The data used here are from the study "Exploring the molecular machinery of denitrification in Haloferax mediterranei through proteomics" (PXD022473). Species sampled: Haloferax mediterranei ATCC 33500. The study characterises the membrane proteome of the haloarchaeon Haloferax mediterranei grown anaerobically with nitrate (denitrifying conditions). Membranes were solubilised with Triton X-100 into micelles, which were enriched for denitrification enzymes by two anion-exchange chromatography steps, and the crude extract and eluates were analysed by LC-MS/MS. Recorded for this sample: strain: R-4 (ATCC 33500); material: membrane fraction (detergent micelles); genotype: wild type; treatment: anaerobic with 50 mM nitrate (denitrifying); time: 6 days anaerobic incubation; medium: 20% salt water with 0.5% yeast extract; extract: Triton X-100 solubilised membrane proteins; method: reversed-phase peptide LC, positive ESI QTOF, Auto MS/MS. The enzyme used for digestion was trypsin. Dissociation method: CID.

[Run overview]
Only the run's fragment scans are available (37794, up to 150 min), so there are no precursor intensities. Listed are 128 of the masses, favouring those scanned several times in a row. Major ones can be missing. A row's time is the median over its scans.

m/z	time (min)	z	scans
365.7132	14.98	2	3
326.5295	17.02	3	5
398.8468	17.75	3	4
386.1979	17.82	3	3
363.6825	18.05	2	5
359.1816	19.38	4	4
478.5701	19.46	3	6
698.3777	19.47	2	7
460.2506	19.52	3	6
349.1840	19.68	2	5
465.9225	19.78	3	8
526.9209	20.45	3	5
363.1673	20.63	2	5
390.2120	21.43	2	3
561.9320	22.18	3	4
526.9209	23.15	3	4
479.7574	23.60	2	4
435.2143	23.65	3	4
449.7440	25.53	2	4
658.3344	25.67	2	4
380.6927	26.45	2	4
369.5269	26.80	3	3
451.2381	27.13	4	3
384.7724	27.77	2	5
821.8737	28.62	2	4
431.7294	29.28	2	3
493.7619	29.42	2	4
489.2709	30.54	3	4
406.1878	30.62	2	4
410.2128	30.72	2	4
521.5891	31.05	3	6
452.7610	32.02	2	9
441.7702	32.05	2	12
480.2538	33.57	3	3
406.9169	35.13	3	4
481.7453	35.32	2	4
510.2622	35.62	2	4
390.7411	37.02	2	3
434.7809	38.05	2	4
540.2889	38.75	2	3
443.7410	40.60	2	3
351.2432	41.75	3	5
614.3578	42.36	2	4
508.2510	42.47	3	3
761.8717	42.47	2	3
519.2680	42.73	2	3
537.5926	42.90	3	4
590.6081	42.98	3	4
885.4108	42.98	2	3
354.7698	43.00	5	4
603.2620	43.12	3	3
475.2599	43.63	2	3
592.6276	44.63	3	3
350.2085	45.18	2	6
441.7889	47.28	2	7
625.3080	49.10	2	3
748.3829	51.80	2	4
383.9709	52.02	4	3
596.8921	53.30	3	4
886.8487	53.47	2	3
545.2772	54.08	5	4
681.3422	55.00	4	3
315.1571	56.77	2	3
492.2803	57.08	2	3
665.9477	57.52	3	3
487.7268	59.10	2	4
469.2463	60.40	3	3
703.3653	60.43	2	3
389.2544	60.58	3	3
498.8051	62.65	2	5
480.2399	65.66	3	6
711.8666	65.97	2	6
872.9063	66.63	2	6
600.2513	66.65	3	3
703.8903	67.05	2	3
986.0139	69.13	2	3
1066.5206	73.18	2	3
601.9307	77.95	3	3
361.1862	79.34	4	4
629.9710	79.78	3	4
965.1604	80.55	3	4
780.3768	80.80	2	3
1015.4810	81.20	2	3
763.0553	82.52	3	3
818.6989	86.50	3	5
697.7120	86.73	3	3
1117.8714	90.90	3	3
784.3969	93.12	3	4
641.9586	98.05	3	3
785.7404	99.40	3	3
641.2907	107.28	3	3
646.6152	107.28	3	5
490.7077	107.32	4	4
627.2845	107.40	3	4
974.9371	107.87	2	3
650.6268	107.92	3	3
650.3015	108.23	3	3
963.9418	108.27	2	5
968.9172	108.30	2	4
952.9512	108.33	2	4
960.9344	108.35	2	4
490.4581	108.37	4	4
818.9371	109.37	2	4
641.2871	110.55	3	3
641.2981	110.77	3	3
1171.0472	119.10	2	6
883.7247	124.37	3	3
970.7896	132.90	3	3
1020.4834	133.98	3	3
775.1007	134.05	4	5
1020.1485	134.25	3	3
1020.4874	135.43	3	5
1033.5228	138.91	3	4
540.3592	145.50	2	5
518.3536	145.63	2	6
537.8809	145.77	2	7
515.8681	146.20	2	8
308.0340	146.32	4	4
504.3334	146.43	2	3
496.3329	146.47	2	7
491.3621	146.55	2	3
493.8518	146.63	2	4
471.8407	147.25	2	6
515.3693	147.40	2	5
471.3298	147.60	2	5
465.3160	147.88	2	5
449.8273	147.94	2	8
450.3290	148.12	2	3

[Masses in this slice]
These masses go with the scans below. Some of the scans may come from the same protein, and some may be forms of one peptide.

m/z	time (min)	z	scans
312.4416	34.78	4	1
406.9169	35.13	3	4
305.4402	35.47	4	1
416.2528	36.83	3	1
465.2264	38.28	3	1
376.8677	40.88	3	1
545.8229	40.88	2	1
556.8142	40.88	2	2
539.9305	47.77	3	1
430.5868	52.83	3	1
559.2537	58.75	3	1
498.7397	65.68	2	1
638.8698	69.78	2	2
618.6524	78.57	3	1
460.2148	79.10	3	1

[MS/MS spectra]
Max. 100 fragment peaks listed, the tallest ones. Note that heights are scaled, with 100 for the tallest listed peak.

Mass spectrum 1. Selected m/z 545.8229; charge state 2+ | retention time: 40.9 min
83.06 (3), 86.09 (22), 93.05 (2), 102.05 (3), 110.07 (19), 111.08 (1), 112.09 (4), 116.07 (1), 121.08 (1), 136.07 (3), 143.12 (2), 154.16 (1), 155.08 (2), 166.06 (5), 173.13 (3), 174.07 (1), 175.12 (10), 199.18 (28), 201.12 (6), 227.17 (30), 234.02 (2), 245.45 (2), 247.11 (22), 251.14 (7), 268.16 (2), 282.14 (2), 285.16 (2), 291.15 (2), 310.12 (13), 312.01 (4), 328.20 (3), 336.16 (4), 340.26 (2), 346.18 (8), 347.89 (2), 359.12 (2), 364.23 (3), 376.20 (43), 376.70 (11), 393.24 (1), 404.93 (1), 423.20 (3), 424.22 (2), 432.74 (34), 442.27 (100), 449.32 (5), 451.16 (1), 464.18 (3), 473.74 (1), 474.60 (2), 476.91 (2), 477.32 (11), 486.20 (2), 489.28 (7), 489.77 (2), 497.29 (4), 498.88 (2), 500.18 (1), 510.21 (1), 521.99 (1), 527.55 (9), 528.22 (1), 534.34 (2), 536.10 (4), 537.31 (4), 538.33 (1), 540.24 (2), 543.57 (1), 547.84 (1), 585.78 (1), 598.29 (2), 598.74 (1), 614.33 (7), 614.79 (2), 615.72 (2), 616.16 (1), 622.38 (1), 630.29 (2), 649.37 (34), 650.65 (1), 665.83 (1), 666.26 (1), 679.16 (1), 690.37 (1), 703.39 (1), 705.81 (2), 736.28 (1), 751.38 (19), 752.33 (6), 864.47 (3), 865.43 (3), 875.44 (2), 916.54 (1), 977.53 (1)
Identified fragments: 175.12 y1 | 442.27 y4 | 614.33 y6 | 751.38 y7 | 376.20 y7^2+ | 864.47 y8 | 432.74 y8^2+ | 489.28 y9^2+ | 227.17 b2 | 340.26 b3 | 477.32 b4 | 534.34 b5 | 649.37 b6 | 916.54 b9 | 424.22 y8-17^2+ | 199.18 a2 | 449.32 a4 | 537.31 prec-17^2+ | 155.08 PG internal | 310.12 HGD internal | 423.20 IHGD internal | 86.09 imm L/I | 110.07 imm H
Call: LIIHGDPGIR 0.99
Protein: Uncharacterized protein (HFX_0661, I3R2C5)

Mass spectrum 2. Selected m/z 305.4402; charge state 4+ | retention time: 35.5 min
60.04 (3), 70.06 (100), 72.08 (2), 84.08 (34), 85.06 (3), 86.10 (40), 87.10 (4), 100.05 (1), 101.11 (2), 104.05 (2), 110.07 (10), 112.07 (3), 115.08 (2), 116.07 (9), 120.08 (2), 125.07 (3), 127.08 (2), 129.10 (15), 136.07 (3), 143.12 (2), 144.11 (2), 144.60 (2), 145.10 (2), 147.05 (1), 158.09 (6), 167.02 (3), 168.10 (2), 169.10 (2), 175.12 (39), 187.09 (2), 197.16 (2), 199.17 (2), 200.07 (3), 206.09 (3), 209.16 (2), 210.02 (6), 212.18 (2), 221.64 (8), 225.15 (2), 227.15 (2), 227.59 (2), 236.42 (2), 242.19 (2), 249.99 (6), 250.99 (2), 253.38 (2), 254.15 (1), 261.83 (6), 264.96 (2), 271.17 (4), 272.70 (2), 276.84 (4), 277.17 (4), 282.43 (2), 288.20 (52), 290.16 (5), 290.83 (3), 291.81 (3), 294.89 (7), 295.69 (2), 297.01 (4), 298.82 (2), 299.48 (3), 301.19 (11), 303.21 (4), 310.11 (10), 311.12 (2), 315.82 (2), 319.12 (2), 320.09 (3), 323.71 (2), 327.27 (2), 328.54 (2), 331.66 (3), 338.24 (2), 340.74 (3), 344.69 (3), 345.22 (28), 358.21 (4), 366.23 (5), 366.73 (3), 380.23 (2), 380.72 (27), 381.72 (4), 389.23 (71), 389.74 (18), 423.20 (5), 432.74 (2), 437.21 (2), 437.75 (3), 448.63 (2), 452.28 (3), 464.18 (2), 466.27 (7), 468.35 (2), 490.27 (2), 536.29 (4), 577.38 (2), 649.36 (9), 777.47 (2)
Against scan 1, this peptide measures about 128.10 Da heavier. Recurring here: that scan's y1 and y8^2+. Shifted by that mass: that scan's b6 to 777.47 (b7 here).
Identified fragments: 175.12 y1 | 288.20 y2 | 144.60 y2^2+ | 345.22 y3 | 221.64 y4^2+ | 432.74 y8^2+ | 242.19 b2 | 468.35 b4 | 303.21 b5^2+ | 777.47 b7 | 389.23 b7^2+ | 437.75 b8^2+ | 466.27 b9^2+ | 158.09 y1-17 | 338.24 b3-17 | 380.23 b7-18^2+ | 380.72 b7-17^2+ | 101.11 a1 | 327.27 a3 | 310.11 HGD internal | 423.20 IHGD internal | 70.06 imm P | 84.08 imm K-17 | 86.10 imm L/I | 110.07 imm H
Call: KLIIHGDPGIR 0.99
Protein: Uncharacterized protein (HFX_0661, I3R2C5)

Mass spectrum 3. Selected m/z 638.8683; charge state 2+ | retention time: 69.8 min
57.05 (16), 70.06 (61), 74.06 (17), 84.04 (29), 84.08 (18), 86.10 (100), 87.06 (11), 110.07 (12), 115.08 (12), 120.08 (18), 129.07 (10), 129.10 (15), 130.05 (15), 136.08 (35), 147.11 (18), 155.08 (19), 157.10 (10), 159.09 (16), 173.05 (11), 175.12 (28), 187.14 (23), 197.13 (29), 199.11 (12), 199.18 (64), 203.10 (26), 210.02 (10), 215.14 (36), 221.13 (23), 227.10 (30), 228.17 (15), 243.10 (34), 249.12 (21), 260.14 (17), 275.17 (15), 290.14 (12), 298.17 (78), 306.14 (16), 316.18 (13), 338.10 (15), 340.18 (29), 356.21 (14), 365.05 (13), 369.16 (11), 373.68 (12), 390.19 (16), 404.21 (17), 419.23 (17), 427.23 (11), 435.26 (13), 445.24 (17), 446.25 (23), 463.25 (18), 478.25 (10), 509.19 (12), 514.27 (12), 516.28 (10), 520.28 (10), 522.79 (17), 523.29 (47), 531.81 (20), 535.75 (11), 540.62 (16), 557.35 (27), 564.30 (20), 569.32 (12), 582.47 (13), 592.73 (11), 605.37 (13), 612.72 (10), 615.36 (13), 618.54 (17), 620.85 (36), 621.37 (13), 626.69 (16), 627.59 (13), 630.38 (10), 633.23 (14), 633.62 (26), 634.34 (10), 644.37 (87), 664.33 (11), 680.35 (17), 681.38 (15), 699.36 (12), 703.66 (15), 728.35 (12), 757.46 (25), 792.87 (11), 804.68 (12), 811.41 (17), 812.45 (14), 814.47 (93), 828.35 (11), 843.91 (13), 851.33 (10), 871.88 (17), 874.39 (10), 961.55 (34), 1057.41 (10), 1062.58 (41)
Identified fragments: 175.12 y1 | 557.35 y5 | 644.37 y6 | 757.46 y7 | 814.47 y8 | 961.55 y9 | 1062.58 y10 | 531.81 y10^2+ | 215.14 b2 | 316.18 b3 | 463.25 b4 | 520.28 b5 | 522.79 y10-18^2+ | 523.29 y10-17^2+ | 197.13 b2-18 | 298.17 b3-18 | 445.24 b4-18 | 615.36 b6-18 | 187.14 a2 | 435.26 a4 | 306.14 TFG internal | 419.23 TFGI internal | 70.06 imm P | 74.06 imm T | 86.10 imm L/I | 120.08 imm F
Call: ITTFGISPTAIR 0.99
Protein: acetate--CoA ligase (acs, I3R539)

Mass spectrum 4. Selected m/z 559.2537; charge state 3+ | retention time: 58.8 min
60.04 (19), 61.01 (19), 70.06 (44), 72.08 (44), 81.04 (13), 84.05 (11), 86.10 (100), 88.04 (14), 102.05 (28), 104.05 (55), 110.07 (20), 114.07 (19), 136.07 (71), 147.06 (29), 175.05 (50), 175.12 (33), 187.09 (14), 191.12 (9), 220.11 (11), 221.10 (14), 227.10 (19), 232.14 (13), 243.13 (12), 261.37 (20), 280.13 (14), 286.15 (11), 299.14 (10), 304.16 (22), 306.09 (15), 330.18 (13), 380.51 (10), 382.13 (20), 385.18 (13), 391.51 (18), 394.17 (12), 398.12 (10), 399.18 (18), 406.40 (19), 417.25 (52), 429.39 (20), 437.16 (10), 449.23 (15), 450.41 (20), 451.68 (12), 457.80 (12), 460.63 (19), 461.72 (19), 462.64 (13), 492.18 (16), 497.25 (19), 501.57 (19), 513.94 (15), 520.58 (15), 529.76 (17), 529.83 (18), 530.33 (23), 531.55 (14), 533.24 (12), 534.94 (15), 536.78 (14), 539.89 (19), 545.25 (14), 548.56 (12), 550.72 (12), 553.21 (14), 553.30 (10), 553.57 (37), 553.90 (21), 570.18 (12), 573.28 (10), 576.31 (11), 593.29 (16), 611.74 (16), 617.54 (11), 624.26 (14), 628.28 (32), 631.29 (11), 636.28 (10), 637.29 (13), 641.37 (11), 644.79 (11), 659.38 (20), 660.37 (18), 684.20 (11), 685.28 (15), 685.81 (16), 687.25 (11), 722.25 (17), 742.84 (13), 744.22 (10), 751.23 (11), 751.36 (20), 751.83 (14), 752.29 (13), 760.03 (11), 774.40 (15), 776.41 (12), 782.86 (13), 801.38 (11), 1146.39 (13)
Identified fragments: 175.12 y1 | 304.16 y2 | 417.25 y3 | 530.33 y4 | 659.38 y5 | 774.40 y6 | 382.13 b3 | 624.26 b5 | 451.68 b7^2+ | 286.15 y2-18 | 641.37 y5-18 | 102.05 a1 | 553.57 prec-17^3+ | 86.10 imm L/I | 88.04 imm D | 110.07 imm H | 136.07 imm Y
Call: EHDIEDYDELIER 0.99
Protein: acetate--CoA ligase (acs, I3R539)

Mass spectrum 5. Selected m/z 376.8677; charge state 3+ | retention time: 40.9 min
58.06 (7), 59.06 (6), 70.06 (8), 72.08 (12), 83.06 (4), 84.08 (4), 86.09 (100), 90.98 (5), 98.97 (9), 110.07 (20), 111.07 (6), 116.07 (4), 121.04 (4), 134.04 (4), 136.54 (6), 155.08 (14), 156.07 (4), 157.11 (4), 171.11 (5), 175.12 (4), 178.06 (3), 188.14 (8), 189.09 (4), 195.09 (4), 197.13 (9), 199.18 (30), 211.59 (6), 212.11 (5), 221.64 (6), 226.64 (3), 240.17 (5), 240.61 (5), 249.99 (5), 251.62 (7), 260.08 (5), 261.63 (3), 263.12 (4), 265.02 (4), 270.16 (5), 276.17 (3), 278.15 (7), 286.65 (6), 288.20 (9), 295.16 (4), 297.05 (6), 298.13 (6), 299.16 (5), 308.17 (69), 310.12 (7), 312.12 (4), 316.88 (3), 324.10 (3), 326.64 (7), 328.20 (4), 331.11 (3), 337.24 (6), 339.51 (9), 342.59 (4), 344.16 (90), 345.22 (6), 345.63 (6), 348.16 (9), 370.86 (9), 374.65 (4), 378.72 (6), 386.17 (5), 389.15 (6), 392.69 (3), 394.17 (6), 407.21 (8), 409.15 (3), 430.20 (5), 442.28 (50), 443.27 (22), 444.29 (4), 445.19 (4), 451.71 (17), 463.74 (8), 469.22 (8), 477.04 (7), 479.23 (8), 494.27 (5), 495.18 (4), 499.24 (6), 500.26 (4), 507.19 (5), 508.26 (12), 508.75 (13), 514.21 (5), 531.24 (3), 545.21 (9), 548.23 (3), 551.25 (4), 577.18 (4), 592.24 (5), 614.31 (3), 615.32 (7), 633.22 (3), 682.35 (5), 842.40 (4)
Against scan 1, the neutral mass is about 37.95 Da heavier. Shared peaks include that scan's y1 and y4. Shifted by that mass, divided by the ion's charge: that scan's y8^2+ to 451.71, y9^2+ to 508.26.
Identified fragments: 175.12 y1 | 288.20 y2 | 345.22 y3 | 442.28 y4 | 221.64 y4^2+ | 298.13 y5^2+ | 326.64 y6^2+ | 451.71 y8^2+ | 508.26 y9^2+ | 344.16 b6^2+ | 392.69 b7^2+ | 157.11 y1-18 | 328.20 y3-17 | 386.17 y7-18^2+ | 499.24 y9-18^2+ | 370.86 prec-18^3+ | 70.06 imm P | 86.09 imm L/I | 110.07 imm H
Call: LIIHGDPGIR with a calcium ion in place of two protons (+37.947 Da); the site is not settled 0.90
Protein: Uncharacterized protein (HFX_0661, I3R2C5)

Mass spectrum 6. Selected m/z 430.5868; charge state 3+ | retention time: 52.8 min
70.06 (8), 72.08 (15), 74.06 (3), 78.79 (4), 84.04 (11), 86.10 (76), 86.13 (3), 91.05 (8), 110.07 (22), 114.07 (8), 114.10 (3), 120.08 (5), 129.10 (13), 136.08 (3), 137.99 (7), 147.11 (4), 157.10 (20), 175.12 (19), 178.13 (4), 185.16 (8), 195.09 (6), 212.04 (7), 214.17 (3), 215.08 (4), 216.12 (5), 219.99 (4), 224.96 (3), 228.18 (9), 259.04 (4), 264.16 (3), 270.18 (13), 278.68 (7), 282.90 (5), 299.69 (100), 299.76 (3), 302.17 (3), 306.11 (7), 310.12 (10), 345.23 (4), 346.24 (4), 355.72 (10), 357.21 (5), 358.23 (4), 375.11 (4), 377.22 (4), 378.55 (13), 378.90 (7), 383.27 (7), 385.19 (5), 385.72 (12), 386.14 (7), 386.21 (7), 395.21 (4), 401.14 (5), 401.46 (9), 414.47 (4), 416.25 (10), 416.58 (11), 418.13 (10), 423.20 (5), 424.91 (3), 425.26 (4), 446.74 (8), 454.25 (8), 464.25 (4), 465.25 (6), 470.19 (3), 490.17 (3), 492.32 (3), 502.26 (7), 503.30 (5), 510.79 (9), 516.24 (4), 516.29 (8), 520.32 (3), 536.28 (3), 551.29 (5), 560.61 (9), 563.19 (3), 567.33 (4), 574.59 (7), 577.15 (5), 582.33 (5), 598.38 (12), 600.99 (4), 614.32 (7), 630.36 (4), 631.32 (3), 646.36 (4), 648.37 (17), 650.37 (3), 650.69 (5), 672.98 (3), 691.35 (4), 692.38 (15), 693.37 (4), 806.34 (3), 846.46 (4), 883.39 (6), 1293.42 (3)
Identified fragments: 175.12 y1 | 598.38 y5 | 299.69 y5^2+ | 357.21 y6^2+ | 385.72 y7^2+ | 454.25 y8^2+ | 510.79 y9^2+ | 567.33 y10^2+ | 157.10 b1 | 270.18 b2 | 383.27 b3 | 520.32 b4 | 692.38 b6 | 395.21 b7^2+ | 846.46 b8 | 386.21 b7-18^2+ | 129.10 a1 | 424.91 prec-17^3+ | 195.09 HG internal | 310.12 HGD internal | 70.06 imm P | 86.10 imm L/I | 110.07 imm H
Call: [Carbamyl]-LIIHGDPGIRR 0.85
Protein: Uncharacterized protein (HFX_0661, I3R2C5)

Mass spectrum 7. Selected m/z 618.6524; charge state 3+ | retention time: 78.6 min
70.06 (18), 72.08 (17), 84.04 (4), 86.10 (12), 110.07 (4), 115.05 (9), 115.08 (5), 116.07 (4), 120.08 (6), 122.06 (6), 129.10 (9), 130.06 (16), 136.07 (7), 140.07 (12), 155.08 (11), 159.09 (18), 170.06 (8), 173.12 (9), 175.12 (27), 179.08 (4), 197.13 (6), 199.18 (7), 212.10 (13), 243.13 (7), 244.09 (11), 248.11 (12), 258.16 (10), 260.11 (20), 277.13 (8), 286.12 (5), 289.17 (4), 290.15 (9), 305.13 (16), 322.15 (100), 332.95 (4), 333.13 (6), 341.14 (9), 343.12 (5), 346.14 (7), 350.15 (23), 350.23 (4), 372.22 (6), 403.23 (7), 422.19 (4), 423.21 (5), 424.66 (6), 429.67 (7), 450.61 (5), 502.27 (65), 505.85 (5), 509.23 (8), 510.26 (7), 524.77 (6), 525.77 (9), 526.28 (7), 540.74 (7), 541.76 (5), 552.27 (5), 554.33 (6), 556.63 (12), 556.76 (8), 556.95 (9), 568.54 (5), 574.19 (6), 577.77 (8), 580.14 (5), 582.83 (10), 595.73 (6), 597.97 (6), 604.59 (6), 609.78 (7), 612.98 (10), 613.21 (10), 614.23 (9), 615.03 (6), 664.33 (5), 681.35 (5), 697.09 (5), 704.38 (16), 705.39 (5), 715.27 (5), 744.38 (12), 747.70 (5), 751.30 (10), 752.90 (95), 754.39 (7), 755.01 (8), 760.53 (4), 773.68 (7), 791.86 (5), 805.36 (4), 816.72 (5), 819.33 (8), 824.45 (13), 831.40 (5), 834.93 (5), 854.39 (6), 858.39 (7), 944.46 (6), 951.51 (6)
Identified fragments: 175.12 y1 | 290.15 y2 | 403.23 y3 | 526.28 y9^2+ | 582.83 y10^2+ | 704.38 y13^2+ | 752.90 y14^2+ | 502.27 y14^3+ | 350.15 b2 | 243.13 y4-17^2+ | 744.38 y14-17^2+ | 831.40 b15-18^2+ | 322.15 a2 | 612.98 prec-17^3+ | 212.10 PGG internal | 244.09 GGE internal | 341.14 PGGE internal | 70.06 imm P | 72.08 imm V | 86.10 imm L/I | 136.07 imm Y | 159.09 imm W
Call: WYPGGELNIAHNVLDR 0.90
Protein: acetate--CoA ligase (acs, I3R539)

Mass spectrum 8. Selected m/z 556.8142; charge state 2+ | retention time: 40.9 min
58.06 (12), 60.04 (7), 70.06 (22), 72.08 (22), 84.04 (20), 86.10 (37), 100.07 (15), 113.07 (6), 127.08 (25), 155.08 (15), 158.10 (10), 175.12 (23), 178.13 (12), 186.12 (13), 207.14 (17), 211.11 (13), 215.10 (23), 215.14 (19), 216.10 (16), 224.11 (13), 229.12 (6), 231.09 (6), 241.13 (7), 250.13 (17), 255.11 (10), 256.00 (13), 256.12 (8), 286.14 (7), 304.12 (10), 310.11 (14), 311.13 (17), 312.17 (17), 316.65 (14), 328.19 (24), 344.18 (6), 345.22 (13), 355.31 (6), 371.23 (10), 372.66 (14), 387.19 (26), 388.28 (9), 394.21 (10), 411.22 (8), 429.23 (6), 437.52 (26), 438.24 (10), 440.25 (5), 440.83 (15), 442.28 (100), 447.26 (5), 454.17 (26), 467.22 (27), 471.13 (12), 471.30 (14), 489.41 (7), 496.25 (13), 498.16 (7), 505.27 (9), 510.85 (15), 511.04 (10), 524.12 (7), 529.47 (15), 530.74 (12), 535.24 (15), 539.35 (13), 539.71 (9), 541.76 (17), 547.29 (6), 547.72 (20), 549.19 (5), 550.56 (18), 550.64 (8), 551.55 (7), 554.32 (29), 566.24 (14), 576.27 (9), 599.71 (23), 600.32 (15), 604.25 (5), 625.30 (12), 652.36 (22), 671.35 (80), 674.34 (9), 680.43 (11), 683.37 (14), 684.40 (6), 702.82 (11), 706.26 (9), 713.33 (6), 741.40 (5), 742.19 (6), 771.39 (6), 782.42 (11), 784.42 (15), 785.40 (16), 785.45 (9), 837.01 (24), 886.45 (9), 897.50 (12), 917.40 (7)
Against scan 1, the neutral mass is about 21.98 Da heavier. Shared peaks include scan 1's y1 and y4. Shifted by that mass, divided by the ion's charge: scan 1's b6 to 671.35, y7^2+ to 387.19, y8 to 886.45.
Identified fragments: 175.12 y1 | 345.22 y3 | 442.28 y4 | 387.19 y7^2+ | 886.45 y8 | 671.35 b6 | 158.10 y1-17 | 70.06 imm P | 86.10 imm L/I
Call: LIIHGDPGIR with a sodium ion in place of a proton (+21.982 Da) (unlocalised) 0.90
Protein: Uncharacterized protein (HFX_0661, I3R2C5)

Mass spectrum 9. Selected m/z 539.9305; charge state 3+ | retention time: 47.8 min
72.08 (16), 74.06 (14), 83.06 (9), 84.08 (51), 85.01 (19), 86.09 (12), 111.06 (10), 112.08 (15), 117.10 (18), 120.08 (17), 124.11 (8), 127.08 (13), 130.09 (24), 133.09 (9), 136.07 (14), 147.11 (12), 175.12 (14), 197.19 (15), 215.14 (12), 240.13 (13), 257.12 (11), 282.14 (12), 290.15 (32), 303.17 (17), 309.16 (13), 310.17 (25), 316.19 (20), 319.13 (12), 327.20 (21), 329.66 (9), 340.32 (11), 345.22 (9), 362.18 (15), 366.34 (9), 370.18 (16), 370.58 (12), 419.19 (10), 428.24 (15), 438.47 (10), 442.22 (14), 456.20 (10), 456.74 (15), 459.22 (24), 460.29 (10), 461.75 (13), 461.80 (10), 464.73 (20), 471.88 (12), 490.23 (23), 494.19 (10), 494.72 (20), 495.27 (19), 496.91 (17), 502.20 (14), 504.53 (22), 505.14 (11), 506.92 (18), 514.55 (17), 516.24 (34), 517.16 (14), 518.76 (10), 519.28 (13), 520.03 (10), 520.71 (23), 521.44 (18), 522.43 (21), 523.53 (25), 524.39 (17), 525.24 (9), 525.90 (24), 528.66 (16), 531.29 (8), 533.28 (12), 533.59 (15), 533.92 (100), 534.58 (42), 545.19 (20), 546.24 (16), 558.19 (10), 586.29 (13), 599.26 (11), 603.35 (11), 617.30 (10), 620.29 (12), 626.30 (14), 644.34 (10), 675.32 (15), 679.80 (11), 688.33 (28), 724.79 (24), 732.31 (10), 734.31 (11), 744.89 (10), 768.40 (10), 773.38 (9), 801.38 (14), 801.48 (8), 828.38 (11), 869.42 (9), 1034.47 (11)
Identified fragments: 175.12 y1 | 290.15 y2 | 419.19 y3 | 516.24 y4 | 644.34 y5 | 688.33 y11^2+ | 459.22 y11^3+ | 496.91 y12^3+ | 869.42 y7-18 | 679.80 y11-17^2+ | 362.18 b3-18 | 828.38 b7-18 | 533.92 prec-18^3+ | 84.08 imm K-17 | 120.08 imm F
Call: EIHFGFDQKPEDR 0.75
Protein: acetate--CoA ligase (acs, I3R539), if the peptide is right

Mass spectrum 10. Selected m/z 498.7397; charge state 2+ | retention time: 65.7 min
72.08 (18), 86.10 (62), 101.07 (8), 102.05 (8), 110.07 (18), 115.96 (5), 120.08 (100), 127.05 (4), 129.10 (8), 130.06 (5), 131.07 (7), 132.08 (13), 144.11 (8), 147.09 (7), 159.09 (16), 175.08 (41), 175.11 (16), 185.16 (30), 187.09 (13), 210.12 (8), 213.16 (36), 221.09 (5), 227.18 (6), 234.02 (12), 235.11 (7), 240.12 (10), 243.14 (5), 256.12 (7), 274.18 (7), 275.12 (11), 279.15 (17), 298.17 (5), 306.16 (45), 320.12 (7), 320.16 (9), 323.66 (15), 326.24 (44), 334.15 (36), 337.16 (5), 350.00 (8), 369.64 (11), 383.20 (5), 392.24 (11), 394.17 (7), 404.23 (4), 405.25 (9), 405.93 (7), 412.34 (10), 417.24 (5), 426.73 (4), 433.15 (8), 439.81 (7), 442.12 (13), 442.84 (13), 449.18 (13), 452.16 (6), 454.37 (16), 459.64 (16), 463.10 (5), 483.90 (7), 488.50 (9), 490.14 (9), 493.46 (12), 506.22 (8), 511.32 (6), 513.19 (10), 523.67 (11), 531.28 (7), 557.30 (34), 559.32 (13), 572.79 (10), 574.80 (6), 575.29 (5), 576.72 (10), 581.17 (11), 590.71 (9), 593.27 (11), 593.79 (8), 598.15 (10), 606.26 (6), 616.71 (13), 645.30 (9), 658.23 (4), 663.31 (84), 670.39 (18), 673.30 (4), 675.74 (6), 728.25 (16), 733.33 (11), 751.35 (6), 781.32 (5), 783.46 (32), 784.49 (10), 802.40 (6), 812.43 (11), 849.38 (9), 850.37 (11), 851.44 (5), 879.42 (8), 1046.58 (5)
Identified fragments: 417.24 y3 | 663.31 y5 | 849.38 y6 | 334.15 b2 | 449.18 b3 | 645.30 y5-18 | 306.16 a2 | 86.10 imm L/I | 102.05 imm E | 120.08 imm F | 159.09 imm W
Call: FWDMIER 0.90
Protein: acetate--CoA ligase (acs, I3R539)

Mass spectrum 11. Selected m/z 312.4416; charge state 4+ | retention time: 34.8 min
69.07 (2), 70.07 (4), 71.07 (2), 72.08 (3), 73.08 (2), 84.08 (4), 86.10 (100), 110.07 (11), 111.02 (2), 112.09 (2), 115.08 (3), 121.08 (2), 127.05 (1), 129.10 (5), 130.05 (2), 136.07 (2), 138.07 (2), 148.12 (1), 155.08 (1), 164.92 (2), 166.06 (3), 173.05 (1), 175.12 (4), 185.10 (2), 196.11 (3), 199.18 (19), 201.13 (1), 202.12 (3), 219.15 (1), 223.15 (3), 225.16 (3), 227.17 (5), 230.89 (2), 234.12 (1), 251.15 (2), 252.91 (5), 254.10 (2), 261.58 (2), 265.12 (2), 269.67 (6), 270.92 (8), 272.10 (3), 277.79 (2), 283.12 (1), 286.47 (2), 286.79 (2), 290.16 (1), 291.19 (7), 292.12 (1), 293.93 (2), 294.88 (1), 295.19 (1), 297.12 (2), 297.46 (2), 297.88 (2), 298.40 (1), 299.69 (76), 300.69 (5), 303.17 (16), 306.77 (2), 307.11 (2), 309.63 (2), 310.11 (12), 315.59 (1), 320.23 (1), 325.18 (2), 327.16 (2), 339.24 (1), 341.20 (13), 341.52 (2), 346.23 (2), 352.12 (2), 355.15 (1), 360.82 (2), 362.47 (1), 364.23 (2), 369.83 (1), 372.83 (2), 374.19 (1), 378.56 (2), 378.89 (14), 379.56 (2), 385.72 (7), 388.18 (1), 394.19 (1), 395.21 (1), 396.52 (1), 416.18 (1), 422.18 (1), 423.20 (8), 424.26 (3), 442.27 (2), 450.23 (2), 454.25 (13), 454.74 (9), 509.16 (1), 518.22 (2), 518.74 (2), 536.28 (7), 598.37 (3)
Relative to scan 6, the neutral mass is about 43.00 Da lighter. The peaks in common include scan 6's y1, y5, y5^2+, y7^2+ and y8^2+. Moved by the same mass: scan 6's b2 to 227.17.
Identified fragments: 175.12 y1 | 598.37 y5 | 299.69 y5^2+ | 385.72 y7^2+ | 454.25 y8^2+ | 303.17 y8^3+ | 378.56 y10^3+ | 227.17 b2 | 325.18 b6^2+ | 199.18 a2 | 155.08 PG internal | 310.11 HGD internal | 423.20 IHGD internal | 70.07 imm P | 86.10 imm L/I | 110.07 imm H | 112.09 imm R-17
Call: LIIHGDPGIRR 0.85
Protein: Uncharacterized protein (HFX_0661, I3R2C5)

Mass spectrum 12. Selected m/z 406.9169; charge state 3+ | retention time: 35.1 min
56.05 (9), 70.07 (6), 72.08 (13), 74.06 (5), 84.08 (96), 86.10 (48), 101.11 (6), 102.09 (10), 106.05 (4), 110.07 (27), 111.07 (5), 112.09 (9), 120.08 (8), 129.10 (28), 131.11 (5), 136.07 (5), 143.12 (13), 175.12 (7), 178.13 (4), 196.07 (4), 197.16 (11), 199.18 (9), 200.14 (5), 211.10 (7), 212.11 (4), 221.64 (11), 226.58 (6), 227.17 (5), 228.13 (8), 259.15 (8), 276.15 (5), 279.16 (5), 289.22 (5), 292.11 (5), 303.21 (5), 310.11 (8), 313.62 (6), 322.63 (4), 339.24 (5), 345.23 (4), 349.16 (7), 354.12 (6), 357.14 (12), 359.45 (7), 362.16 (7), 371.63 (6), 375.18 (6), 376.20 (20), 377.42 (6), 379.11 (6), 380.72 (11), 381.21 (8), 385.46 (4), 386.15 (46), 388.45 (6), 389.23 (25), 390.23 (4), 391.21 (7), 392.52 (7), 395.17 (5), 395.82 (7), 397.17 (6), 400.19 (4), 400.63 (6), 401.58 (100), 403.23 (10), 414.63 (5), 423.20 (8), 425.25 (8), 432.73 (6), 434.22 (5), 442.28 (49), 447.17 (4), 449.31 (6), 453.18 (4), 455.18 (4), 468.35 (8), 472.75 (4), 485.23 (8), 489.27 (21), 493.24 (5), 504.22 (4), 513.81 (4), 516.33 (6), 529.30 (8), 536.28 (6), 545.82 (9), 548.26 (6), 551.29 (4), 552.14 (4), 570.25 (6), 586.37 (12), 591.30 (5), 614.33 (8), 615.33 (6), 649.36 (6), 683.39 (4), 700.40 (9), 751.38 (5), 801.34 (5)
Same neutral mass as scan 2, in a different charge state and at about the same time. Shared peaks include that scan's b4, b5^2+, b7^2+, y1, y3, y4^2+ and y8^2+.
Identified fragments: 175.12 y1 | 345.23 y3 | 442.28 y4 | 221.64 y4^2+ | 279.16 y5^2+ | 614.33 y6 | 751.38 y7 | 376.20 y7^2+ | 432.73 y8^2+ | 489.27 y9^2+ | 545.82 y10^2+ | 468.35 b4 | 303.21 b5^2+ | 389.23 b7^2+ | 425.25 y4-17 | 380.72 b7-17^2+ | 513.81 b10-18^2+ | 101.11 a1 | 310.11 HGD internal | 423.20 IHGD internal | 70.07 imm P | 84.08 imm K-17 | 86.10 imm L/I | 110.07 imm H | 112.09 imm R-17
Call: KLIIHGDPGIR 0.99
Protein: Uncharacterized protein (HFX_0661, I3R2C5)

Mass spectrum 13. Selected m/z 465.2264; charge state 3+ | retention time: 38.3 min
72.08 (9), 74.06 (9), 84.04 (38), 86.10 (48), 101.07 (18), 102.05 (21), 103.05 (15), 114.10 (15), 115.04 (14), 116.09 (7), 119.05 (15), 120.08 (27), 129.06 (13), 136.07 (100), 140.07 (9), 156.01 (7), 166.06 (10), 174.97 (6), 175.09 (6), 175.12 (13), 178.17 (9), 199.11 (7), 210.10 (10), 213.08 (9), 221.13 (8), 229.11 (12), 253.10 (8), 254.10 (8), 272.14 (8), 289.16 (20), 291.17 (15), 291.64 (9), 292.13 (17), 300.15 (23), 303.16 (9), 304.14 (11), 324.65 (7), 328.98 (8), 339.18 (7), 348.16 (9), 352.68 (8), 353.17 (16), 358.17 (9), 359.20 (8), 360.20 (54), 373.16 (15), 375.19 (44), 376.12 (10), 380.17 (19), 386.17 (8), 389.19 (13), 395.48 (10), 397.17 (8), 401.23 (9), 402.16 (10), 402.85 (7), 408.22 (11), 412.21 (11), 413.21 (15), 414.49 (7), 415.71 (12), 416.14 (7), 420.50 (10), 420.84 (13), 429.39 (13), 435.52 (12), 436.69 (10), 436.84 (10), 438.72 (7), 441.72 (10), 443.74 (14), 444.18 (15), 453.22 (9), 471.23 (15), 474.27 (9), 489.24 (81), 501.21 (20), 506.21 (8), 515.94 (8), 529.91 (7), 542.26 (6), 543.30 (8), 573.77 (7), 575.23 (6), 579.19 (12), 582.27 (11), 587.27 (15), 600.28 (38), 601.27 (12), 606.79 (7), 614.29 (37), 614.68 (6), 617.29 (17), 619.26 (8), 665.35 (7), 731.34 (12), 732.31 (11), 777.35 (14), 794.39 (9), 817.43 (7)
Identified fragments: 175.12 y1 | 289.16 y2 | 360.20 y3 | 489.24 y4 | 617.29 y5 | 386.17 b3 | 501.21 b4 | 614.29 b5 | 777.35 b6 | 389.19 b6^2+ | 453.22 b7^2+ | 272.14 y2-17 | 471.23 y4-18 | 600.28 y5-17 | 300.15 y5-18^2+ | 438.72 y7-17^2+ | 380.17 b6-18^2+ | 601.27 b10-18^2+ | 221.13 a2 | 292.13 YQ internal | 84.04 imm E-18 | 86.10 imm L/I | 101.07 imm Q | 120.08 imm F | 136.07 imm Y
Call: TFHDLYQEANR 0.99
Protein: acetate--CoA ligase (acs, I3R539)

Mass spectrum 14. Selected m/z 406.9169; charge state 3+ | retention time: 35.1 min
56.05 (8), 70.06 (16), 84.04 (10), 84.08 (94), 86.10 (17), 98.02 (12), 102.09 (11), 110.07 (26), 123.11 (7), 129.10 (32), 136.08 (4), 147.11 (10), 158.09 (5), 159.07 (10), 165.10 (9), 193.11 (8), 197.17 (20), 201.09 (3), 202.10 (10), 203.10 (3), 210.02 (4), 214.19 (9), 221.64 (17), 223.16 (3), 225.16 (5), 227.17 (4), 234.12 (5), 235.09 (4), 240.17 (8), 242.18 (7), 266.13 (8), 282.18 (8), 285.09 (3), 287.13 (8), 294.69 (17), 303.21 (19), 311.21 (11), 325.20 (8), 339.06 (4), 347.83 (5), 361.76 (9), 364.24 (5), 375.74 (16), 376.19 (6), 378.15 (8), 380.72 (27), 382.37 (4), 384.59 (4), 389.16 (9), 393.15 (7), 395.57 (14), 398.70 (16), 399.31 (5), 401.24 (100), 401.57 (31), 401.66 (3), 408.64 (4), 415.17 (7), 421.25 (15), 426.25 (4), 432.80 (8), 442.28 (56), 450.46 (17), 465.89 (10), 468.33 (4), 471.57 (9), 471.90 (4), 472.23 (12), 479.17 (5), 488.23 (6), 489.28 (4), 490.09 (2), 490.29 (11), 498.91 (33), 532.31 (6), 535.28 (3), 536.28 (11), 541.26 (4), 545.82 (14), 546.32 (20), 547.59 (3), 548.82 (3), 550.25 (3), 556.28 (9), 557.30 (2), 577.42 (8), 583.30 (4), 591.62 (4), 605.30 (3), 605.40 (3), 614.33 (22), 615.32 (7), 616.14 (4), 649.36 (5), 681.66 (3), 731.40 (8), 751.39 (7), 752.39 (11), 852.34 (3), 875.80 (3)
Same precursor as scan 12 and at about the same time. Recurring here: that scan's b5^2+, y4, y4^2+, y6, y7, y7^2+, y9^2+ and y10^2+.
Identified fragments: 442.28 y4 | 221.64 y4^2+ | 557.30 y5 | 614.33 y6 | 751.39 y7 | 376.19 y7^2+ | 489.28 y9^2+ | 545.82 y10^2+ | 242.18 b2 | 605.40 b5 | 303.21 b5^2+ | 158.09 y1-17 | 225.16 b2-17 | 380.72 b7-17^2+ | 214.19 a2 | 577.42 a5 | 401.24 prec-17^3+ | 364.24 IIH internal | 421.25 IIHG internal | 70.06 imm P | 84.08 imm K-17 | 86.10 imm L/I | 110.07 imm H
Call: KLIIHGDPGIR 0.99
Protein: Uncharacterized protein (HFX_0661, I3R2C5)

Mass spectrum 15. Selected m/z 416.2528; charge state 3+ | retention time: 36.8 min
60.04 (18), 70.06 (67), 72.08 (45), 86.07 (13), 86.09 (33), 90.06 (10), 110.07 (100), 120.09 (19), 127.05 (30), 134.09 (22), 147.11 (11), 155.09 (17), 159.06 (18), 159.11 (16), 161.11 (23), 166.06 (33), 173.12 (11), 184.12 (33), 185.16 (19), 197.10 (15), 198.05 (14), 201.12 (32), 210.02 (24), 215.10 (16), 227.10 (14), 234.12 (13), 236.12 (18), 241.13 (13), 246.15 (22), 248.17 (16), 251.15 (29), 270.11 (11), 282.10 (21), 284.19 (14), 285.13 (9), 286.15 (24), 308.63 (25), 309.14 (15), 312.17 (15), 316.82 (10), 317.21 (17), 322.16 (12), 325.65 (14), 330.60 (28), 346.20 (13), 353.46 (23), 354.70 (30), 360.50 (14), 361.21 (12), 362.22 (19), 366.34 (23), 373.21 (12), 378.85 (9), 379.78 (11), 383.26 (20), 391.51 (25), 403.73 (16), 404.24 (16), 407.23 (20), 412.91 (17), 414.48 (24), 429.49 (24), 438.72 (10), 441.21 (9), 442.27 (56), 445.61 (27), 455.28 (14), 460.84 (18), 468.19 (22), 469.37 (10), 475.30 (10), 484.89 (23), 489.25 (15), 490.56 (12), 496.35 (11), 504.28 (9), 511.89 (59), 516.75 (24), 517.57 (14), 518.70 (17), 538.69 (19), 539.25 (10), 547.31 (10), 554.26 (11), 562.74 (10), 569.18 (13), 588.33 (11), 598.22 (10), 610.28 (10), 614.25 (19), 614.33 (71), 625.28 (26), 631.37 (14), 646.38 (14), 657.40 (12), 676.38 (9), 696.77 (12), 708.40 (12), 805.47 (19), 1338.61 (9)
Identified fragments: nothing assigned
Call: not identified

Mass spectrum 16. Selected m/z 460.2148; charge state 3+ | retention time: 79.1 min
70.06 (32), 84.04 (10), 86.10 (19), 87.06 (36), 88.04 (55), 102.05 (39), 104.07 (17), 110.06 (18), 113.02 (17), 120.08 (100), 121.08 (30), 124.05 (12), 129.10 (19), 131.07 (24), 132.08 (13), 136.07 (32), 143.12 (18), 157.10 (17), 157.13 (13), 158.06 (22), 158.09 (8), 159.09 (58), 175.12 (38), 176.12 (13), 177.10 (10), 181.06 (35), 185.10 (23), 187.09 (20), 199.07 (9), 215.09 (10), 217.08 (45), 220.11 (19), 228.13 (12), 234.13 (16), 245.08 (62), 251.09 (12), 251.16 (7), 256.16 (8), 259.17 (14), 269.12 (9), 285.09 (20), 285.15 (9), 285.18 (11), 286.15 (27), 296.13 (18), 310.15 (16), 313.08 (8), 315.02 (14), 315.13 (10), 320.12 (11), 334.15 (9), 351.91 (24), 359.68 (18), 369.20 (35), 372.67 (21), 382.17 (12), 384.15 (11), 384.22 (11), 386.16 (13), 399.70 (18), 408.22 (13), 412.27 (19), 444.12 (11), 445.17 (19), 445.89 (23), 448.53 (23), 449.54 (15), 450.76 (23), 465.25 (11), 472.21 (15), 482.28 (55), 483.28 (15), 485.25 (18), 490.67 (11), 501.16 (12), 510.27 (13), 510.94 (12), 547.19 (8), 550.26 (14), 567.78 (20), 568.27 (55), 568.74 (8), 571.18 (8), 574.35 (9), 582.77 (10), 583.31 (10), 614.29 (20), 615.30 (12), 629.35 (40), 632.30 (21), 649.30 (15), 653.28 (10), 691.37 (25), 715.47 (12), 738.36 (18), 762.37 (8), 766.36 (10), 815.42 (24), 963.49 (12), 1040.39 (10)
Identified fragments: 175.12 y1 | 369.20 y3 | 185.10 y3^2+ | 482.28 y4 | 629.35 y5 | 815.42 y6 | 408.22 y6^2+ | 510.27 y8^2+ | 567.78 y9^2+ | 632.30 y10^2+ | 245.08 b2 | 465.25 y4-17 | 399.70 y6-17^2+ | 88.04 a1 | 217.08 a2 | 320.12 DGF internal | 86.10 imm L/I | 102.05 imm E | 120.08 imm F | 159.09 imm W
Call: DEDGFWFLHGR 0.99
Protein: acetate--CoA ligase (acs, I3R539)

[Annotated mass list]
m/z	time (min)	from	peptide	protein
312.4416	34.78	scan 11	LIIHGDPGIRR	Uncharacterized protein (I3R2C5)
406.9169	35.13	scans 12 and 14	KLIIHGDPGIR	Uncharacterized protein (I3R2C5)
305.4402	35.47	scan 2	KLIIHGDPGIR	Uncharacterized protein (I3R2C5)
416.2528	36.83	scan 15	unknown	-
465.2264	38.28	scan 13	TFHDLYQEANR	acs
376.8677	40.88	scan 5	LIIHGDPGIR + a calcium ion in place of two protons (+37.947 Da) (site open)	Uncharacterized protein (I3R2C5)
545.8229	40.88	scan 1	LIIHGDPGIR	Uncharacterized protein (I3R2C5)
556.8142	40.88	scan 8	LIIHGDPGIR plus a sodium ion in place of a proton (+21.982 Da), site not determined	Uncharacterized protein (I3R2C5)
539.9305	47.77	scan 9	EIHFGFDQKPEDR (uncertain)	acs, if the peptide is right
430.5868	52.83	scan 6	[Carbamyl]-LIIHGDPGIRR	Uncharacterized protein (I3R2C5)
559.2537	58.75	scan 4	EHDIEDYDELIER	acs
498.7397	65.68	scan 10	FWDMIER	acs
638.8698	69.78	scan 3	ITTFGISPTAIR	acs
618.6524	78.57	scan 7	WYPGGELNIAHNVLDR	acs
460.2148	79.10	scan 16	DEDGFWFLHGR	acs

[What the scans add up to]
- Scans 1, 2, 5, 6, 8, 11, 12 and 14: 3 peptides of Uncharacterized protein (HFX_0661, I3R2C5). These scans cover residues 3-14 of its 87 residues.
- Scans 3, 4, 7, 10, 13 and 16: 6 peptides of acetate--CoA ligase (acs, I3R539). These scans cover residues 29-41, 88-103, 130-140, 363-369, 372-383 and 526-536 of its 664 residues. Scan 9 may belong here too.